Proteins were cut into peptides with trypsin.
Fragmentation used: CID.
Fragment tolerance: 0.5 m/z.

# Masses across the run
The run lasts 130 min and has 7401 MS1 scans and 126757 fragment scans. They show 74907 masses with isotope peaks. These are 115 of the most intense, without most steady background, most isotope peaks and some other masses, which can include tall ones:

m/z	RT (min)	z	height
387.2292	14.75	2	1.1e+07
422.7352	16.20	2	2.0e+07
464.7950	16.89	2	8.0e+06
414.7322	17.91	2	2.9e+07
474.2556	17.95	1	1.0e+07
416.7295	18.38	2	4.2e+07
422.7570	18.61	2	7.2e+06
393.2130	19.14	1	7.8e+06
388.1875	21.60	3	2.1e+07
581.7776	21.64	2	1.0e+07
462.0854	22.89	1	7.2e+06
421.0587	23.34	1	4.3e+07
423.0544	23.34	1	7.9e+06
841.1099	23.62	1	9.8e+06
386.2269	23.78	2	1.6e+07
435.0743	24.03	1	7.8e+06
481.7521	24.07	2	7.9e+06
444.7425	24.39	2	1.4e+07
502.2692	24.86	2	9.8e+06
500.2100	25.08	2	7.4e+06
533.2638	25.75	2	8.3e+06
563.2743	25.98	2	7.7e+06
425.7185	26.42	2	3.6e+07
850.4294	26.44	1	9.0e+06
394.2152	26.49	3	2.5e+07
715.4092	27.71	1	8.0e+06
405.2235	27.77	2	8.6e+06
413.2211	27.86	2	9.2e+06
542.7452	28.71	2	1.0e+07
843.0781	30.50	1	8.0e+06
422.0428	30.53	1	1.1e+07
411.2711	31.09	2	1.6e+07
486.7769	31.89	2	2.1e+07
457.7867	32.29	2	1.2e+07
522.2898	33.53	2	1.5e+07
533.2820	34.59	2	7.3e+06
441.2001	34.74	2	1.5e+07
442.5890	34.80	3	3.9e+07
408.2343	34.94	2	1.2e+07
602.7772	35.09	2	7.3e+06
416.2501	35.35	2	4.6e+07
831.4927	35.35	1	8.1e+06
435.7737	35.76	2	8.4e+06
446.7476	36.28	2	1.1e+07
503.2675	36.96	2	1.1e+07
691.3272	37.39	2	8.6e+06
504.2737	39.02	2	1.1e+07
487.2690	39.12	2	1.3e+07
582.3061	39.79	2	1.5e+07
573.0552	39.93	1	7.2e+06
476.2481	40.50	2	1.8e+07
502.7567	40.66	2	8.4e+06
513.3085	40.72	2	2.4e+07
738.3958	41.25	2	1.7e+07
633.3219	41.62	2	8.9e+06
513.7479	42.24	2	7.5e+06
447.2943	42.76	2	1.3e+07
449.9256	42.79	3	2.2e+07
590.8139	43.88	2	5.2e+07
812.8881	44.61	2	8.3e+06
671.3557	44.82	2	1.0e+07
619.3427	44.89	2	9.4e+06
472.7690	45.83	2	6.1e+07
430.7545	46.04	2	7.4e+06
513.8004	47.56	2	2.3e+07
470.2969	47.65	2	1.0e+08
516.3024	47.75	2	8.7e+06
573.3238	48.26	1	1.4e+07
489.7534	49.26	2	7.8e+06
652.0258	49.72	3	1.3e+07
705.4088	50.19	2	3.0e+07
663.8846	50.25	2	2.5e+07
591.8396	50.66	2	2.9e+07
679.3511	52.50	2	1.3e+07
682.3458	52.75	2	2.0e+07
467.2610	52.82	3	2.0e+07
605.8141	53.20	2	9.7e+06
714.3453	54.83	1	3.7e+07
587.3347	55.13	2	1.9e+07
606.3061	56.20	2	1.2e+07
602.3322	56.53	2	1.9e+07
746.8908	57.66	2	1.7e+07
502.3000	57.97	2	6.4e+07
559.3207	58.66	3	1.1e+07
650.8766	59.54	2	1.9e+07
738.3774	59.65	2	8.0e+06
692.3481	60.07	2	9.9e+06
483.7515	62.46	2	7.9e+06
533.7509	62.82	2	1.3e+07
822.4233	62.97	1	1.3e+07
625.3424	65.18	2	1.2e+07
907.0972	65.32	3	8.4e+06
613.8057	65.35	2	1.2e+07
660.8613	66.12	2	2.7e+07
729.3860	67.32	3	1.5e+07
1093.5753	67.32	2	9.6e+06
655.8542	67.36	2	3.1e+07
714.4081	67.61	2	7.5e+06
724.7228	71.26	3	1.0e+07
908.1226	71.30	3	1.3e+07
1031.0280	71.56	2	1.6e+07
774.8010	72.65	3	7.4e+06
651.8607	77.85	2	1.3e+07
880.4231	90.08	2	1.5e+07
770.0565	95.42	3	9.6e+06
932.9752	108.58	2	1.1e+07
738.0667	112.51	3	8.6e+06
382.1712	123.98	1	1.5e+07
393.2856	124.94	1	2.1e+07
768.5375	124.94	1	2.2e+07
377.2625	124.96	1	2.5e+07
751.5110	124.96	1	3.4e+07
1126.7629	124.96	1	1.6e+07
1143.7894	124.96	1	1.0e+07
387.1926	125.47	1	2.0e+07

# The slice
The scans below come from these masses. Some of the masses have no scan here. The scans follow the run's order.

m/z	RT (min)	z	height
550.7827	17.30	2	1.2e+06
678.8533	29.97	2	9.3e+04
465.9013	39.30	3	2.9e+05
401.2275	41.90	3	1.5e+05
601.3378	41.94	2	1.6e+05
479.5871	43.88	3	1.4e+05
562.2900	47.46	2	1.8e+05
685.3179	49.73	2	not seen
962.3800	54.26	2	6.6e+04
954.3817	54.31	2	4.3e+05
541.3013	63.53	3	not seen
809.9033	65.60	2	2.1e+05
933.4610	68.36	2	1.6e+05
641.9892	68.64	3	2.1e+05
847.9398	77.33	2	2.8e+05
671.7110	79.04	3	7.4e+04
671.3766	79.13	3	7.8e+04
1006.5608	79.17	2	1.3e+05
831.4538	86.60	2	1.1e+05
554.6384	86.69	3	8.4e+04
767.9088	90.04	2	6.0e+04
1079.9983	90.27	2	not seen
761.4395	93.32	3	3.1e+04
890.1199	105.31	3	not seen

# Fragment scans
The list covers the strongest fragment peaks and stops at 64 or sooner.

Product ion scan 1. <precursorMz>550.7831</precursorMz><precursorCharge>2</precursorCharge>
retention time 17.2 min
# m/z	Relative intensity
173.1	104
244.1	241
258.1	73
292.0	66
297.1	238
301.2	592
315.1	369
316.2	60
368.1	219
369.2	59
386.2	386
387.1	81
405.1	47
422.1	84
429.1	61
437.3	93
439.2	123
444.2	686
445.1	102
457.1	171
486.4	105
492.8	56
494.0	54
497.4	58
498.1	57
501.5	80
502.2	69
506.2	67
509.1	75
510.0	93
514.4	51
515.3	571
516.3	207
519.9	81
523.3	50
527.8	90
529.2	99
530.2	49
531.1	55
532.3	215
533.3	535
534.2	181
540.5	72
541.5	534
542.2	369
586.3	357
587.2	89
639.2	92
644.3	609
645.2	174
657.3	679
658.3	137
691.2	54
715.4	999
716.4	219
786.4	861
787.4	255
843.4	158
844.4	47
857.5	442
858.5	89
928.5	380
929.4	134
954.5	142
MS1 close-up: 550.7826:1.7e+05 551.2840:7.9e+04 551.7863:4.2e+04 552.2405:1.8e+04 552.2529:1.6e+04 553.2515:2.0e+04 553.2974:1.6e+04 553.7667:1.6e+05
Labelled peaks: y2 at 244.1; y3 at 315.1; y4 at 386.2; b5 at 516.3; b6 at 644.3; b7 at 715.4; b8 at 786.4; b9 at 857.5; b10 at 954.5; y3-H2O at 297.1; b5-H2O at 498.1; prec-H2O^2 at 541.5; y4 13C at 387.1; b6 13C at 645.2; b7 13C at 716.4; b8 13C at 787.4; b9 13C at 858.5
ID: DEALSQAAAPK (85%); alternatively DQAAAVGLEAR (10%)
Another sequence also explains some of the peaks.

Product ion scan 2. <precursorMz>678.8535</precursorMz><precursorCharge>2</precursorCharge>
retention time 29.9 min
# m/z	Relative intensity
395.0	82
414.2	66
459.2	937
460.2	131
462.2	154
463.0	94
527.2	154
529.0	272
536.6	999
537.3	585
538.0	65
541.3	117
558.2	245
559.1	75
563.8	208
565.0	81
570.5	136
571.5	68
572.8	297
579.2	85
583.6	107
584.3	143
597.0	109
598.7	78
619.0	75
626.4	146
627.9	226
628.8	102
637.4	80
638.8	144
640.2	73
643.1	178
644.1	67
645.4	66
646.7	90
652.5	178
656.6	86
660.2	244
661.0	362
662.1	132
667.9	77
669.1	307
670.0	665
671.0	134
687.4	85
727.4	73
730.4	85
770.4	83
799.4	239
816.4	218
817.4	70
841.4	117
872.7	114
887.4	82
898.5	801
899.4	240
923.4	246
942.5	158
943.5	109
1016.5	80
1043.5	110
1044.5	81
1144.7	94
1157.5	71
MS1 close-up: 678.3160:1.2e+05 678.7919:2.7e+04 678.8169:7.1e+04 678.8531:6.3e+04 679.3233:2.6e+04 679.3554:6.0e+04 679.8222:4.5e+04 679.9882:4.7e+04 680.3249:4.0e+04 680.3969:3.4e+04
Labelled peaks: y4 at 459.2; y5 at 558.2; y6 at 687.4; y7 at 816.4; y8 at 887.4; y9 at 1016.5; y10 at 1144.7; y10^2 at 572.8; b5 at 541.3; b7 at 799.4; b8 at 898.5; prec-H2O^2 at 670.0; y4 13C at 460.2; y5 13C at 559.1; y7 13C at 817.4; b8 13C at 899.4
ID: LVQEAEEVPQSK (99%)

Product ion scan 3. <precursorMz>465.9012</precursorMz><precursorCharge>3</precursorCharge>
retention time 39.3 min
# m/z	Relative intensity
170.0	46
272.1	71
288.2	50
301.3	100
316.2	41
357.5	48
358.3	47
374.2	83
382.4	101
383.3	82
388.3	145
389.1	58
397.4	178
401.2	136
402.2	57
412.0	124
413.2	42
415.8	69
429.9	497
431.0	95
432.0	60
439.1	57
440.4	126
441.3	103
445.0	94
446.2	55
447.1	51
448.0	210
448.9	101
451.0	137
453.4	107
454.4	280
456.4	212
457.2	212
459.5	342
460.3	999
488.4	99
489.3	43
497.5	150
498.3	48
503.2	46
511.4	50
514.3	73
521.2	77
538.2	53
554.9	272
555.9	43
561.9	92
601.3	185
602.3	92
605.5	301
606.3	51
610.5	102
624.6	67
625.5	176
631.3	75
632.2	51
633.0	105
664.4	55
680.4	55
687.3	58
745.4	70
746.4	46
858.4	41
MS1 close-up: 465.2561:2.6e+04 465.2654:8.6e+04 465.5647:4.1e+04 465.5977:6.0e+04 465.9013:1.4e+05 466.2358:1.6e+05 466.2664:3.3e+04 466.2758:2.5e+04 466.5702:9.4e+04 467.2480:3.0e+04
Labelled peaks: y3 at 374.2; y7 at 858.4; y7^2 at 429.9; y9^2 at 554.9; y10^2 at 605.5; b2 at 288.2; b3 at 401.2; b4 at 538.2; b10^2 at 625.5; prec-H2O^3 at 460.3
ID: WTIHPEEENLK (95%)

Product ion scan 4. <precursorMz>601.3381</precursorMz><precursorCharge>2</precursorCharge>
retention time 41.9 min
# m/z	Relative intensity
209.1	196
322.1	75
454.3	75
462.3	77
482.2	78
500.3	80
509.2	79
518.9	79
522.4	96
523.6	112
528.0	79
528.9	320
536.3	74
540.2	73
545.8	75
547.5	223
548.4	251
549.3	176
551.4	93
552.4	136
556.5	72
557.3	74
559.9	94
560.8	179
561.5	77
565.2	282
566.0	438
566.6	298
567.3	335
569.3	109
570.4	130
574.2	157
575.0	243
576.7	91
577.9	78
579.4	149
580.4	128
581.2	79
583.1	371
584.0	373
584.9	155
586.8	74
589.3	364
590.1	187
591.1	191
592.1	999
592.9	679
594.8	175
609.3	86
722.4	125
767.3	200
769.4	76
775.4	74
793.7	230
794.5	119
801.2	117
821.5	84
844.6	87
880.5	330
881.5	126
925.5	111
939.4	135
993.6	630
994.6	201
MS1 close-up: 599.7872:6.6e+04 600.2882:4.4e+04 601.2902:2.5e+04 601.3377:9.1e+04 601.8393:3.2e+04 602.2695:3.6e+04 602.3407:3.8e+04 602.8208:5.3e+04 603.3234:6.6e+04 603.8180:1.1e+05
Labelled peaks: y4 at 522.4; y5 at 609.3; y6 at 722.4; y8 at 880.5; y9 at 993.6; b2 at 209.1; b3 at 322.1; y7-H2O at 775.4; b5-H2O at 462.3; prec-H2O^2 at 592.1; y8 13C at 881.5; y9 13C at 994.6
ID: HALSAISAIYR (99%)

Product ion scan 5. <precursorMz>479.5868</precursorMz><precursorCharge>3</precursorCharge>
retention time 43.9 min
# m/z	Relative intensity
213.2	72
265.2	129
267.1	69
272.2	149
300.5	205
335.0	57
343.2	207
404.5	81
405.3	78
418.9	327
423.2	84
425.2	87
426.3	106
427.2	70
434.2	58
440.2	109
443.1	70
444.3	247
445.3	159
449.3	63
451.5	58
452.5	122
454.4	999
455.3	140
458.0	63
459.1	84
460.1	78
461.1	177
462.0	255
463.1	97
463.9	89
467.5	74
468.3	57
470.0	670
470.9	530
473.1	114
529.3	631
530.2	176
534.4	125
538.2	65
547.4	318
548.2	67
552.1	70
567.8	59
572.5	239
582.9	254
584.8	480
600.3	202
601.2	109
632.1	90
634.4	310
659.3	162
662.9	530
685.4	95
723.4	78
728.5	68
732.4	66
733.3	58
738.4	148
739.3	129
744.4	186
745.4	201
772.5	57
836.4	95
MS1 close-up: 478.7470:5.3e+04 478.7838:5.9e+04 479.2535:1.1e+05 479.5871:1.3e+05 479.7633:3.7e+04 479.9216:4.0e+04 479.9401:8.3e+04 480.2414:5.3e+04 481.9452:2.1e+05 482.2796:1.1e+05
Labelled peaks: y2 at 272.2; y3 at 343.2; y4 at 529.3; y4^2 at 265.2; y5 at 600.3; b8 at 723.4; b9 at 836.4; b9^2 at 418.9; b10^2 at 454.4; b11^2 at 547.4; b12^2 at 582.9; y4 13C at 530.2
ID: AHEGAISGIAWAPR via the M+1 peak (80%); alternatively none of these (20%)

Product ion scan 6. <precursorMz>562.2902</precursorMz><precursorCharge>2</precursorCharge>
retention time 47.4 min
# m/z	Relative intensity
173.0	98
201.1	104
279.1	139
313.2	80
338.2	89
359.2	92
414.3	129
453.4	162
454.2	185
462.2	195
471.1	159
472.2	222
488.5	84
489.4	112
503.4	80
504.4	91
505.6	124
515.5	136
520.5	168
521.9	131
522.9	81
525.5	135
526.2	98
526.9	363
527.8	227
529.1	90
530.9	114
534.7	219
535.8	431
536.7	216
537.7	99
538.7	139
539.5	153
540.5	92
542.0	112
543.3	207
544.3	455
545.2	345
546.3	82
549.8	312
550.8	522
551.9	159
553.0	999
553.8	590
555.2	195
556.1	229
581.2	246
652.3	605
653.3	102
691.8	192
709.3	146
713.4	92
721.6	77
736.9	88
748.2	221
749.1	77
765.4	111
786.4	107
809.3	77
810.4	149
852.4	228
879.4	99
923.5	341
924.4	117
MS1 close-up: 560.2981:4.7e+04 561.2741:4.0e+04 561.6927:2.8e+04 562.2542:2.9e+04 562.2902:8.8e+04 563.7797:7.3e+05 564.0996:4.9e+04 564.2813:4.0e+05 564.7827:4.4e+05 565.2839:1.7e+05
Labelled peaks: y2 at 338.2; y4 at 581.2; y5 at 652.3; y6 at 765.4; y7 at 852.4; y8 at 923.5; y8^2 at 462.2; b2 at 201.1; b4 at 359.2; b5 at 472.2; b6 at 543.3; b8 at 786.4; b5-H2O at 454.2; a2 at 173.0; prec-H2O^2 at 553.0; y5 13C at 653.3; y8 13C at 924.4
ID: SLASLANEYR (99%)

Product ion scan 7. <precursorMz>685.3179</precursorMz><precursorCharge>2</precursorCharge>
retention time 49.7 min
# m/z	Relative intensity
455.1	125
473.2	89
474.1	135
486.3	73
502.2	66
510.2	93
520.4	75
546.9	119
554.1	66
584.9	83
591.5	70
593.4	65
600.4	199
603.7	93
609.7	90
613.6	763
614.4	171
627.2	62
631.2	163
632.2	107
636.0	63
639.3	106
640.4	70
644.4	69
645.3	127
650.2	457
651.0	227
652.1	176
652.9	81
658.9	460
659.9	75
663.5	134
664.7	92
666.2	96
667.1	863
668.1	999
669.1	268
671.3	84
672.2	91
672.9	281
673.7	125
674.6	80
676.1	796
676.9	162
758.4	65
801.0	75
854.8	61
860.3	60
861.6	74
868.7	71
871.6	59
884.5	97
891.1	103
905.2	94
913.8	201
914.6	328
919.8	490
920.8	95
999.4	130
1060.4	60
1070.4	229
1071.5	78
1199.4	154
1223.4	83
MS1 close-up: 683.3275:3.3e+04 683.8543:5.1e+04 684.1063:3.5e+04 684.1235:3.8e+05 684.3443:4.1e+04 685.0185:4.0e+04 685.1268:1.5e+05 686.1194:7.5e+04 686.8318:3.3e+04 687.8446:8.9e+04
Labelled peaks: y4 at 510.2; y5 at 639.3; y7 at 884.5; y8 at 999.4; y9 at 1070.4; y10 at 1199.4; b5 at 486.3; b8 at 860.3; b10 at 1060.4; b11 at 1223.4; b6 or y10^2 at 600.4; prec-H2O^2 at 676.1; y9 13C at 1071.5
ID: GIEADNMESLYK (95%)

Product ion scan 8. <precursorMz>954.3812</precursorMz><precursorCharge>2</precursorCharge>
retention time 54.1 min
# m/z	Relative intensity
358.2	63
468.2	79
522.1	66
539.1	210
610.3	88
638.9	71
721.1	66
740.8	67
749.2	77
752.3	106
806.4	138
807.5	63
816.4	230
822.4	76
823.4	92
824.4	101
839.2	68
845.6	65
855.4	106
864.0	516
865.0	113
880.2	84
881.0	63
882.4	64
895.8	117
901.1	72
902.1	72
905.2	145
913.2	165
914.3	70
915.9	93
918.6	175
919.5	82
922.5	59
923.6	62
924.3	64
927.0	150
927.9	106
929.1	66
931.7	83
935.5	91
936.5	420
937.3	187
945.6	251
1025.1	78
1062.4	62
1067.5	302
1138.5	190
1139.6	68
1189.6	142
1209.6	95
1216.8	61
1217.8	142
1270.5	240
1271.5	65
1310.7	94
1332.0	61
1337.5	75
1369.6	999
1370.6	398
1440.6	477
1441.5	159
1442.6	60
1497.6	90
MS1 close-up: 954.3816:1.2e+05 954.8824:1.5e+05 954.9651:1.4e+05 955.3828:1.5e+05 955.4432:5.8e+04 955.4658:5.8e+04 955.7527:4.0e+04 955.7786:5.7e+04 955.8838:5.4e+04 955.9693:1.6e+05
Labelled peaks: y4 at 468.2; y5 at 539.1; y10 at 1062.4; y12 at 1337.5; y14^2 at 816.4; b10 at 1270.5; b11 at 1369.6; b12 at 1440.6; b13 at 1497.6; b14^2 at 806.4; y5-NH3 at 522.1; b15^2 or y15-H2O^2 at 864.0; prec-H2O^2 at 945.6; b10 13C at 1271.5; b11 13C at 1370.6; b12 13C at 1441.5
ID: YLYMC[Carbamidomethyl]DDHTAVAGNDY (99%)

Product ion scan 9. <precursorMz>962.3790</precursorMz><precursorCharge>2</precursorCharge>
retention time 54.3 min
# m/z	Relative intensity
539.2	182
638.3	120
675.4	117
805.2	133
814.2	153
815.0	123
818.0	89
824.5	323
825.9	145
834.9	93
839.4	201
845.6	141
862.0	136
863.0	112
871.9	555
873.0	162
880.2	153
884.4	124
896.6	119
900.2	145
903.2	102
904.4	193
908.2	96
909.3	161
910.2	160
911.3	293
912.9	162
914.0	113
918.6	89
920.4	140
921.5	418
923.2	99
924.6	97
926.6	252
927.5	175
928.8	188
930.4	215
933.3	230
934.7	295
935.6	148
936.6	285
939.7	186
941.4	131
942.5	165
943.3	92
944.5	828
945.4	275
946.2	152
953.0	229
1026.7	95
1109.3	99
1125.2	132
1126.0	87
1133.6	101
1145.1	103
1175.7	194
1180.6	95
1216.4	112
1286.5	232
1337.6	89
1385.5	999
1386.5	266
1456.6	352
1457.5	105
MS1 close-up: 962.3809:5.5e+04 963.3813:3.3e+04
Relative to scan 8, this peptide measures about 16.00 Da heavier. The peaks in common include scan 8's y5 and y12. Shifted by that mass, divided by the ion's charge: that scan's b10 to 1286.5, b11 to 1385.5, b12 to 1456.6, y14^2 to 824.5.
Labelled peaks: y5 at 539.2; y6 at 638.3; y12 at 1337.6; y14^2 at 824.5; b10 at 1286.5; b11 at 1385.5; b12 at 1456.6; y9-NH3 at 930.4; b15^2 or y15-H2O^2 at 871.9; b11 13C at 1386.5; b12 13C at 1457.5
ID: YLYM[Oxidation]C[Carbamidomethyl]DDHTAVAGNDY (99%)

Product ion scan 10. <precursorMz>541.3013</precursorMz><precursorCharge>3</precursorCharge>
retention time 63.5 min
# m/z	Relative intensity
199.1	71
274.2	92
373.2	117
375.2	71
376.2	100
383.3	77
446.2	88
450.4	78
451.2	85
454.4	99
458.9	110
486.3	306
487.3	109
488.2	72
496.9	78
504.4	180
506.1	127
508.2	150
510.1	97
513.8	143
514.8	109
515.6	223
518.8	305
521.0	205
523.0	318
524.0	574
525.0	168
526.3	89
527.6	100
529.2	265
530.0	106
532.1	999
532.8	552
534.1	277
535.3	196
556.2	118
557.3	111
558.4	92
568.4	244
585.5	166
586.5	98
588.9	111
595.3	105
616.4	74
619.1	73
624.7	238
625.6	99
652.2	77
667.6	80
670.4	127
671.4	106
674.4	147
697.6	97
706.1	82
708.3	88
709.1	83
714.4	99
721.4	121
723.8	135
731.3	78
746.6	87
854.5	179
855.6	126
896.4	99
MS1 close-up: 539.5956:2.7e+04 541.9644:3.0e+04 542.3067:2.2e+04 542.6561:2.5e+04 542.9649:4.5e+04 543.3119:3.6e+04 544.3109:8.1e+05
Labelled peaks: y2 at 274.2; y3 at 373.2; y4 at 486.3; y5 at 585.5; y6 at 714.4; y7^2 at 451.2; b6 at 721.4; b7^2 at 454.4; b8^2 at 518.8; b11^2 at 674.4; b9^2 or y5-NH3 at 568.4; y4 13C at 487.3
ID: HLNELNWEVIVVR via the M+1 peak (99%)

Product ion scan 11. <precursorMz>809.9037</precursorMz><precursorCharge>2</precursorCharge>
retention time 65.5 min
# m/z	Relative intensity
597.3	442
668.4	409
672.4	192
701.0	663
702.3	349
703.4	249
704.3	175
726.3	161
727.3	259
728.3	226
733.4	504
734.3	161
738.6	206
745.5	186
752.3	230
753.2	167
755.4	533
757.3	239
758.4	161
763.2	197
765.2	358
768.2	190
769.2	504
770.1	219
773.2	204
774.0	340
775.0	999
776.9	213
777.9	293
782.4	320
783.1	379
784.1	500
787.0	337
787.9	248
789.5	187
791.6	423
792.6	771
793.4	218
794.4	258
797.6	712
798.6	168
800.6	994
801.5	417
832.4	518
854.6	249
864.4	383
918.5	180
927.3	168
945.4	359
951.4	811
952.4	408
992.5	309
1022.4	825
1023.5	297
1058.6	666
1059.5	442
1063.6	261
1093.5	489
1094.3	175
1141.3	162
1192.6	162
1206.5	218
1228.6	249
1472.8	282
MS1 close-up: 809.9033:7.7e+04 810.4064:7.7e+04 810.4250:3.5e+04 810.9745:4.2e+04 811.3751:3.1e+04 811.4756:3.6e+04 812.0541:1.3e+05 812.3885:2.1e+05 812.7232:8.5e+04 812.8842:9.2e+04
Labelled peaks: y7 at 733.4; y8 at 864.4; y9 at 951.4; y10 at 1022.4; y11 at 1093.5; y12 at 1206.5; b6 at 597.3; b7 at 668.4; b8 at 755.4; b15 at 1472.8; prec-H2O^2 at 800.6; y7 13C at 734.3; y9 13C at 952.4; y10 13C at 1023.5; y11 13C at 1094.3
ID: LLADLAASMDDGDIAK (99%)

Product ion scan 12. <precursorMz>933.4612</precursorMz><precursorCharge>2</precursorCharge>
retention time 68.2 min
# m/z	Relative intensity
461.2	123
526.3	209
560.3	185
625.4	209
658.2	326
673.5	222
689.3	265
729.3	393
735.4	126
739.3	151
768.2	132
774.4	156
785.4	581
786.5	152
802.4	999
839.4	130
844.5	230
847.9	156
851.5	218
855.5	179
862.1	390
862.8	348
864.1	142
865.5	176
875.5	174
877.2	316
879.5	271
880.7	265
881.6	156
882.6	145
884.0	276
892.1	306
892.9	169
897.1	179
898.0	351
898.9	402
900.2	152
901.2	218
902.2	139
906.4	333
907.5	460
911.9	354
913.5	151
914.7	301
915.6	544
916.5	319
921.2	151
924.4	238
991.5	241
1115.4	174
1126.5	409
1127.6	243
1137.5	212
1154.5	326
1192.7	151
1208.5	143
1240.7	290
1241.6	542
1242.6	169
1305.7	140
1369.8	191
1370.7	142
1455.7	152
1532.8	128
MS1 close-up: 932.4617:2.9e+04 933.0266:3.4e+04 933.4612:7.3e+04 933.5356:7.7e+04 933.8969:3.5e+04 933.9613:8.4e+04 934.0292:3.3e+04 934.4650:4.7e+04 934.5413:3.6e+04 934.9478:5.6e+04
Labelled peaks: y6 at 658.2; y7 at 729.3; y8 at 844.5; y9 at 991.5; y10 at 1154.5; y11 at 1241.6; y13 at 1455.7; y16^2 at 877.2; b6 at 625.4; b8 at 875.5; b10 at 1137.5; b11 at 1208.5; b12 at 1305.7; prec-H2O^2 at 924.4; y11 13C at 1242.6
ID: LPEATLSYFDAPDGELK (99%)

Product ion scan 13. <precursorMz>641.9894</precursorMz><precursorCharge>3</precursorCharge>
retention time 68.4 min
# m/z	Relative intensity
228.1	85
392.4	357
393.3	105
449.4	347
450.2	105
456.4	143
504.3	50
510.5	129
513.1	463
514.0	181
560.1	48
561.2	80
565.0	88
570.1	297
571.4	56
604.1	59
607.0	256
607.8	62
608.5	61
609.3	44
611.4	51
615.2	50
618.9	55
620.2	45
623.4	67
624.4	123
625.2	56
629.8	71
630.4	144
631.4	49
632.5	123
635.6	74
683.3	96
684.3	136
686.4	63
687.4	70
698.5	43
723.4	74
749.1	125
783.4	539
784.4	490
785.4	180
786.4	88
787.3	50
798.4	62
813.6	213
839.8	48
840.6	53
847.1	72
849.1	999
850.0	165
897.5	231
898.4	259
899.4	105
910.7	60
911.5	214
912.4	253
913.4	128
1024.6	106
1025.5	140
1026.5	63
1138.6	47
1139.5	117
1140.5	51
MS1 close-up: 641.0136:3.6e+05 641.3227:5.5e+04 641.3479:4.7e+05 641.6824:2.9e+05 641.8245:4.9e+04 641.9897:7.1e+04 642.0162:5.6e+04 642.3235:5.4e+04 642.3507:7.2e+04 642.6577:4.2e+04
Labelled peaks: y6 at 783.4; y6^2 at 392.4; y7 at 897.5; y7^2 at 449.4; y8 at 1025.5; y8^2 at 513.1; y9 at 1138.6; y13^2 at 798.4; b10^2 at 571.4; b12^2 at 687.4; y9^2 or b5 at 570.1; y8 13C at 1026.5
ID: VDNKLSEIKNTMEQM[Oxidation]K (75%); alternatively VDNKLSEIKNTM[Oxidation]EQMK (15%)
Positional isomers that this scan does not fully resolve.

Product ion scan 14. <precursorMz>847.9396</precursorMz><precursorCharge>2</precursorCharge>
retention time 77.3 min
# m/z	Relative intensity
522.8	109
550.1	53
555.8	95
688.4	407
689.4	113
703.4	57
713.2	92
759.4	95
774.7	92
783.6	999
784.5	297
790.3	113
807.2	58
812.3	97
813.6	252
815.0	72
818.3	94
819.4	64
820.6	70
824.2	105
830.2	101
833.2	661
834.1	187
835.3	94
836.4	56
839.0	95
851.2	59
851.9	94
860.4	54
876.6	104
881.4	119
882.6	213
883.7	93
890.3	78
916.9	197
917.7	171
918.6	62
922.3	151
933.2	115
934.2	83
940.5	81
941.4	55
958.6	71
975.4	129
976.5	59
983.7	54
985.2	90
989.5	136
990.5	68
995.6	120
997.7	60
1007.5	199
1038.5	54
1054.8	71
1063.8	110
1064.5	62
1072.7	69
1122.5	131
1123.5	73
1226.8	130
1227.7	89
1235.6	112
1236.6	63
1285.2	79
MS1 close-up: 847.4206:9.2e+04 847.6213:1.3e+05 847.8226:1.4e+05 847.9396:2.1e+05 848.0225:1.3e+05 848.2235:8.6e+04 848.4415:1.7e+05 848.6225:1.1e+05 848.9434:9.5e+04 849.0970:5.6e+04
Labelled peaks: y6 at 688.4; y7 at 759.4; y8 at 860.4; y9 at 975.4; y10 at 1122.5; y11 at 1235.6; b10 at 1007.5; b10-H2O at 989.5; prec-H2O^2 at 839.0; y6 13C at 689.4; y9 13C at 976.5; b10-H2O 13C at 990.5; y10 13C at 1123.5; y11 13C at 1236.6
ID: STGDVLFDTAPGLVFR (90%)

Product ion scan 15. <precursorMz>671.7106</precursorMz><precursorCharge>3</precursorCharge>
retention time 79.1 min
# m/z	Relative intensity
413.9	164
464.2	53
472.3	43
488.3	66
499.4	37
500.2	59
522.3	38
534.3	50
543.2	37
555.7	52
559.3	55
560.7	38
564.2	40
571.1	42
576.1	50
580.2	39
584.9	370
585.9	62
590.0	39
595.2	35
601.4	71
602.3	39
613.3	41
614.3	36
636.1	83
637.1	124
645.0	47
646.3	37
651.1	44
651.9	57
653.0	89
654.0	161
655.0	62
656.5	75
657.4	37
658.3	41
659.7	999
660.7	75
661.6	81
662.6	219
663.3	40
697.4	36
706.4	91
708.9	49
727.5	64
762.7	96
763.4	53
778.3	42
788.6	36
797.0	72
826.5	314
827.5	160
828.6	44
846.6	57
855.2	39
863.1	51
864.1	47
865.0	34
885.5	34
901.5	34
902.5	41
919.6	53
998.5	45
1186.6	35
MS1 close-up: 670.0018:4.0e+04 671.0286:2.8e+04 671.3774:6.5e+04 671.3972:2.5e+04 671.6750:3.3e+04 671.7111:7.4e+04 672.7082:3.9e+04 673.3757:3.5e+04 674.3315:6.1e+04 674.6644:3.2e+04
Labelled peaks: y4 at 472.3; y5 at 559.3; y6 at 658.3; y8 at 826.5; y8^2 at 413.9; b8 at 885.5; b9 at 998.5; b11 at 1186.6; b11-H2O^2 at 584.9; y8 13C at 827.5
ID: VWVGQDSLLSTPAVSAIIR via the M+1 peak (90%)

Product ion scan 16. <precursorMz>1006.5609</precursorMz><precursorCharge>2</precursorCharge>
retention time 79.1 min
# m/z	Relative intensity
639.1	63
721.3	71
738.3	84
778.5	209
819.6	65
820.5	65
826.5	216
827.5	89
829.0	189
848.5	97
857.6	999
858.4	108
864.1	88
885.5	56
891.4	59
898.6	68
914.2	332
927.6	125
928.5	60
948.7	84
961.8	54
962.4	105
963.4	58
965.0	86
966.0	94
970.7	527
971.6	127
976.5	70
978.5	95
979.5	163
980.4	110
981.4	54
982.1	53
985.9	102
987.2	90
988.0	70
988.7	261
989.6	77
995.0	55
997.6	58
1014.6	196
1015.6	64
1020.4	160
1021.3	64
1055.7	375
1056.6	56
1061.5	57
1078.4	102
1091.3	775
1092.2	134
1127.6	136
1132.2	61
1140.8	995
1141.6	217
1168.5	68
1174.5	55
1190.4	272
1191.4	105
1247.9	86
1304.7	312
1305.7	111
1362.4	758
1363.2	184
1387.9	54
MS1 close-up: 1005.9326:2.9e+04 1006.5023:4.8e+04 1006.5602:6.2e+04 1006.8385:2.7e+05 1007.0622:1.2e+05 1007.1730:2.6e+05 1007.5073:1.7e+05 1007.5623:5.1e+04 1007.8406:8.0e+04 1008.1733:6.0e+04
Labelled peaks: y8 at 826.5; y9 at 927.6; y10 at 1014.6; y11 at 1127.6; y17^2 at 864.1; b8 at 885.5; b11-H2O at 1168.5; y8 13C at 827.5; y9 13C at 928.5; y10 13C at 1015.6
ID: VWVGQDSLLSTPAVSAIIR (90%)

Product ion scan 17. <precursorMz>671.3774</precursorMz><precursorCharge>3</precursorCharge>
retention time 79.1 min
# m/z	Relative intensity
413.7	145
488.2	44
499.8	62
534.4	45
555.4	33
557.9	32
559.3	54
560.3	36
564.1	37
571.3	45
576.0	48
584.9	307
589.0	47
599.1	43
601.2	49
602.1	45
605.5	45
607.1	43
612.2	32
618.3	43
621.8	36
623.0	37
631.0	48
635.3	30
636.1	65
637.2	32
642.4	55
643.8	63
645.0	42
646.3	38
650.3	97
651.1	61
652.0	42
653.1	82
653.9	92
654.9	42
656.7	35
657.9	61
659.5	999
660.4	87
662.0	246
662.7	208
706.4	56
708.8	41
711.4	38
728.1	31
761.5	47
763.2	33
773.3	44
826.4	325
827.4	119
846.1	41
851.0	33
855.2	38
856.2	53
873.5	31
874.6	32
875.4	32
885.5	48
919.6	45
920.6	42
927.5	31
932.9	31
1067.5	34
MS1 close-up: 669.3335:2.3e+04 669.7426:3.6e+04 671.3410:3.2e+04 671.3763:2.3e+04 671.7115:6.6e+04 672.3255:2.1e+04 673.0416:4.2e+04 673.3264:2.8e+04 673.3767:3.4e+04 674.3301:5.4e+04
The same neutral mass as scan 16, at another charge and at about the same time. Shared peaks include that scan's b8, y8 and y9.
Labelled peaks: y5 at 559.3; y8 at 826.4; y8^2 at 413.7; y9 at 927.5; b8 at 885.5; b11-H2O^2 at 584.9; y8 13C at 827.4
ID: VWVGQDSLLSTPAVSAIIR (60%); alternatively none of these (40%)

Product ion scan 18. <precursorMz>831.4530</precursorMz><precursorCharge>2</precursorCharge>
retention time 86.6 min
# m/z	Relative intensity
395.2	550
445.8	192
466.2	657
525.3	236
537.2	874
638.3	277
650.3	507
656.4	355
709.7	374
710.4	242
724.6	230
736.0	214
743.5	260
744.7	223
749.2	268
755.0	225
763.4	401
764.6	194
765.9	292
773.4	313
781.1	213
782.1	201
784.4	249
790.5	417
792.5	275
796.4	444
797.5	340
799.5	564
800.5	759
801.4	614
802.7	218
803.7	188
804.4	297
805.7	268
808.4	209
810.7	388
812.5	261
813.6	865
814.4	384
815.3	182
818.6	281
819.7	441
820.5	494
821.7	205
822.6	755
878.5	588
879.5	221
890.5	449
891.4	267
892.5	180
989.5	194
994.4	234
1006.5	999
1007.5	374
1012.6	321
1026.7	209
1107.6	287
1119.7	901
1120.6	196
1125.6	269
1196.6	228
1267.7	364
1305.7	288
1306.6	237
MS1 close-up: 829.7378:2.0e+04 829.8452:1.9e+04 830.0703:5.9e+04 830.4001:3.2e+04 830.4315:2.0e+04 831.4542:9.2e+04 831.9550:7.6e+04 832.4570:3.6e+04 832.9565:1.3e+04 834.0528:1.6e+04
Labelled peaks: y3 at 395.2; y4 at 466.2; y5 at 537.2; y6 at 650.3; y7 at 763.4; y8 at 878.5; y9 at 1006.5; y10 at 1119.7; y11 at 1305.7; y13^2 at 724.6; b6 at 656.4; b7 at 784.4; b9 at 1012.6; b10 at 1125.6; b11 at 1196.6; b12 at 1267.7; y9-NH3 at 989.5; b5-H2O at 525.3; b6-H2O at 638.3; b10-H2O at 1107.6; prec-H2O^2 at 822.6; y7 13C at 764.6; y8 13C at 879.5; y9 13C at 1007.5; y10 13C at 1120.6; y11 13C at 1306.6
ID: LTAAWLQDLLAAGYR (99%)

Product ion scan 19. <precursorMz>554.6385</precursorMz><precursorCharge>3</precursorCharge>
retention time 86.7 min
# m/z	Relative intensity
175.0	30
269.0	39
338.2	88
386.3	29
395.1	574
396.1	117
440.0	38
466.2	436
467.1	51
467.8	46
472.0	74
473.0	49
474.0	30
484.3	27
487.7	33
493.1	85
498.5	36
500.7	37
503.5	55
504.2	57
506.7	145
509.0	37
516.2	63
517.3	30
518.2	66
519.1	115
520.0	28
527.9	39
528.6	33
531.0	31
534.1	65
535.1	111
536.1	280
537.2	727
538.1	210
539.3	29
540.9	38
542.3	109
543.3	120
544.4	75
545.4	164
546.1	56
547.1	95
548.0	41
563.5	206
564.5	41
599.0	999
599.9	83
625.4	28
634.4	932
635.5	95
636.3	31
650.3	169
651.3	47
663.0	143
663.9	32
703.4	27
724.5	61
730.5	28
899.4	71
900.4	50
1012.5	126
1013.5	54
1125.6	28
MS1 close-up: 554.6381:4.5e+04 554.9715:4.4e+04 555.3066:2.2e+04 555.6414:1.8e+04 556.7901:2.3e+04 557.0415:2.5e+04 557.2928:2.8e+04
The same neutral mass as scan 18, at another charge and at about the same time. Shared peaks include scan 18's b9, b10, y3, y4, y5, y6 and y13^2.
Labelled peaks: y1 at 175.0; y2 at 338.2; y3 at 395.1; y4 at 466.2; y5 at 537.2; y6 at 650.3; y13^2 at 724.5; b5 at 543.3; b8 at 899.4; b9 at 1012.5; b9^2 at 506.7; b10 at 1125.6; b10^2 at 563.5; b11^2 at 599.0; b12^2 at 634.4; b13^2 at 663.0; y3 13C at 396.1; y4 13C at 467.1; y5 13C at 538.1; y6 13C at 651.3; b8 13C at 900.4; b9 13C at 1013.5
ID: LTAAWLQDLLAAGYR (99%)

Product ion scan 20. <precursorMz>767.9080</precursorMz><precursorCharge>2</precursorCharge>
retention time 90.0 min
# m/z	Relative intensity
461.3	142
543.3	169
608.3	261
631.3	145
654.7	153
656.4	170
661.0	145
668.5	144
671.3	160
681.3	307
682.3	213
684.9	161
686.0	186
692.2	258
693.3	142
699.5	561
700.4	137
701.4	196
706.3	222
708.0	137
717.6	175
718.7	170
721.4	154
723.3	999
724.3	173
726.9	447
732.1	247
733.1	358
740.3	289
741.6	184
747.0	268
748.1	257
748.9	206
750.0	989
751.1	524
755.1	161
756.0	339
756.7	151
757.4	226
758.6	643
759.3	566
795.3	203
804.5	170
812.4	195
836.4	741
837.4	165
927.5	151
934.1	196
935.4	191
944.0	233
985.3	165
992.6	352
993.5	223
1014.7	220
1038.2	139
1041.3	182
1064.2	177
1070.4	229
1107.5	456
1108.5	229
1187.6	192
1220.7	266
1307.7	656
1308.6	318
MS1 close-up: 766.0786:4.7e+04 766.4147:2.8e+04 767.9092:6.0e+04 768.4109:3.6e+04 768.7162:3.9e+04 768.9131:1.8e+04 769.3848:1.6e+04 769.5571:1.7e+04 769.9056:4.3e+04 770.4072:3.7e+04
Labelled peaks: y4 at 461.3; y5 at 608.3; y6 at 723.3; y7 at 836.4; y8 at 935.4; y9 at 992.6; y10 at 1107.5; y11 at 1220.7; y12 at 1307.7; b5 at 543.3; b7 at 699.5; b8 at 812.4; b9 at 927.5; b11 at 1187.6; b7-H2O at 681.3; b8-NH3 at 795.3; prec-H2O^2 at 758.6; b7 13C at 700.4; y6 13C at 724.3; y7 13C at 837.4; y9 13C at 993.5; y10 13C at 1108.5; y12 13C at 1308.6
ID: NLSLDGVLDFLNSK (99%)

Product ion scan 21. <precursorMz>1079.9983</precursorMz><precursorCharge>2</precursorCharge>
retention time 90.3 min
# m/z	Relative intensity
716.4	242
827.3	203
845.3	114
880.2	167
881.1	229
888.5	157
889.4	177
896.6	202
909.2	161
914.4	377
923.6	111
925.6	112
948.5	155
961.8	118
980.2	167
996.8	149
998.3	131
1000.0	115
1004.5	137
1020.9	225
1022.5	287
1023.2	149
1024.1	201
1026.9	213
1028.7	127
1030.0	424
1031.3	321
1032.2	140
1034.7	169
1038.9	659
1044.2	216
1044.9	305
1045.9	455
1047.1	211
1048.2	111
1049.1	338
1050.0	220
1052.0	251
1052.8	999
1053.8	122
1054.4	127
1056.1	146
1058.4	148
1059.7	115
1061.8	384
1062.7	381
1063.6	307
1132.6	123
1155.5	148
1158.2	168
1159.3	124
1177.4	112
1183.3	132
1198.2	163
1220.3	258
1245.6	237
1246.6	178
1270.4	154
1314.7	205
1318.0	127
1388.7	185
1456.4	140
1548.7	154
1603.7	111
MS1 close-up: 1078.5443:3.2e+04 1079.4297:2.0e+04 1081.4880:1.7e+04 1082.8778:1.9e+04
Labelled peaks: y7 at 827.3; y8 at 914.4; y10 at 1155.5; y11 at 1270.4; y13 at 1603.7; y15^2 at 923.6; y16^2 at 980.2; y17^2 at 1044.9; b7 at 889.4; b8 at 1004.5; b9 at 1132.6; b10 at 1245.6; b13 at 1548.7; b11-H2O at 1314.7; b10 13C at 1246.6
ID: AELLEFWDQISDTSFDSR (99%)

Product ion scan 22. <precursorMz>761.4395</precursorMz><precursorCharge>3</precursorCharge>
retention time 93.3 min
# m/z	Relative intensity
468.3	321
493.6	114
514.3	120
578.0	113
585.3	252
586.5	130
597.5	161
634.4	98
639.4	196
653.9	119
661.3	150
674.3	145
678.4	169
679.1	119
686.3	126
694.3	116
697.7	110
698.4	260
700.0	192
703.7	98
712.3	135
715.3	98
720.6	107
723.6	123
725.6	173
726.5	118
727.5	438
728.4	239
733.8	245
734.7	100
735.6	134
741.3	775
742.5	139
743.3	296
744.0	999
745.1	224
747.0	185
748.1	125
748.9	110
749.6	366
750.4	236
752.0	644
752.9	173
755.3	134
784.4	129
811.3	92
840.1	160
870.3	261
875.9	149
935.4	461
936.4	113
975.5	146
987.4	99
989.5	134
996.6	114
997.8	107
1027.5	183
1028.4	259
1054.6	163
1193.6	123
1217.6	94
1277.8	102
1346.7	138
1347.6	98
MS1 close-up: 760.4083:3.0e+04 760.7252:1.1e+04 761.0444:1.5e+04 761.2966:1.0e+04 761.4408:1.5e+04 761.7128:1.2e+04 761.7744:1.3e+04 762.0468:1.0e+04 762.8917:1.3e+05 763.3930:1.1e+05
Labelled peaks: y4 at 514.3; y5 at 585.3; y6 at 698.4; y9 at 996.6; y12 at 1277.8; y12^2 at 639.4; y13^2 at 703.7; y16^2 at 870.3; y19^2 at 1027.5; b9-NH3 at 987.4; b16-H2O^2 at 840.1; prec-H2O^3 at 755.3; y5 13C at 586.5
ID: QVGEEPHVQPALNAILAIILR via the M+1 peak (99%)

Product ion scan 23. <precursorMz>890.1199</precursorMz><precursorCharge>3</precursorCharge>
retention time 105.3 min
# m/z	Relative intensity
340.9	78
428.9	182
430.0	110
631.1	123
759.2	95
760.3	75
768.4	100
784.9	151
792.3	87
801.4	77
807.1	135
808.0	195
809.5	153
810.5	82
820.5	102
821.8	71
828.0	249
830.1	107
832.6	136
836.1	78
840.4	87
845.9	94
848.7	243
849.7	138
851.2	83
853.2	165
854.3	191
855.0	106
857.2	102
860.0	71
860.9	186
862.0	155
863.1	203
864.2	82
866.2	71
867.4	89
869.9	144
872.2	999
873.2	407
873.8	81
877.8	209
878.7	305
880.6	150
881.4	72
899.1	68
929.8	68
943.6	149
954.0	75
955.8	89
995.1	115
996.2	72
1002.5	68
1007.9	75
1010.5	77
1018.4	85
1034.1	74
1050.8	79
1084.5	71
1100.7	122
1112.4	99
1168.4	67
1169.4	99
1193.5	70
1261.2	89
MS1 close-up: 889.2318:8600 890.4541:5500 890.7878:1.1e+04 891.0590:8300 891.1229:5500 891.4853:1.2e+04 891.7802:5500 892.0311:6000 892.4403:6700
Labelled peaks: y6 at 631.1; y7 at 759.2; y8 at 872.2; y9 at 943.6; y17^2 at 867.4; b16^2 at 792.3; b17^2 at 828.0; b19^2 at 899.1; b20^2 at 955.8; b23^2 at 1112.4; b21-H2O^2 at 1010.5; y8-H2O or b18-H2O^2 at 854.3; y8 13C at 873.2
ID: VATSFATGISDVAEAYAAAIQNALADK (90%)

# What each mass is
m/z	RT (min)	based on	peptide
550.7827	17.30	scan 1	DEALSQAAAPK
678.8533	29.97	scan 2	LVQEAEEVPQSK
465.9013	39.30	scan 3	WTIHPEEENLK
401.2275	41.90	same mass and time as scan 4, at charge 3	HALSAISAIYR
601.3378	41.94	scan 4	HALSAISAIYR
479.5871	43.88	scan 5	AHEGAISGIAWAPR via the M+1 peak (uncertain)
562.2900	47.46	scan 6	SLASLANEYR
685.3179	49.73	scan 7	GIEADNMESLYK
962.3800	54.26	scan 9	YLYM[Oxidation]C[Carbamidomethyl]DDHTAVAGNDY
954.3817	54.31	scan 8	YLYMC[Carbamidomethyl]DDHTAVAGNDY
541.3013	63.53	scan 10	HLNELNWEVIVVR via the M+1 peak
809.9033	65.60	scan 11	LLADLAASMDDGDIAK
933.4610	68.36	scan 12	LPEATLSYFDAPDGELK
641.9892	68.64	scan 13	VDNKLSEIKNTMEQM[Oxidation]K (site uncertain)
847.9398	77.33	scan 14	STGDVLFDTAPGLVFR
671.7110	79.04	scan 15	VWVGQDSLLSTPAVSAIIR via the M+1 peak
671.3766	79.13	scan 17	VWVGQDSLLSTPAVSAIIR (uncertain)
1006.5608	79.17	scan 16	VWVGQDSLLSTPAVSAIIR
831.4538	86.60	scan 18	LTAAWLQDLLAAGYR
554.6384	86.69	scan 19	LTAAWLQDLLAAGYR
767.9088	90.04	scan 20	NLSLDGVLDFLNSK
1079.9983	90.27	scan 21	AELLEFWDQISDTSFDSR
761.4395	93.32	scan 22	QVGEEPHVQPALNAILAIILR via the M+1 peak
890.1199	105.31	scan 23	VATSFATGISDVAEAYAAAIQNALADK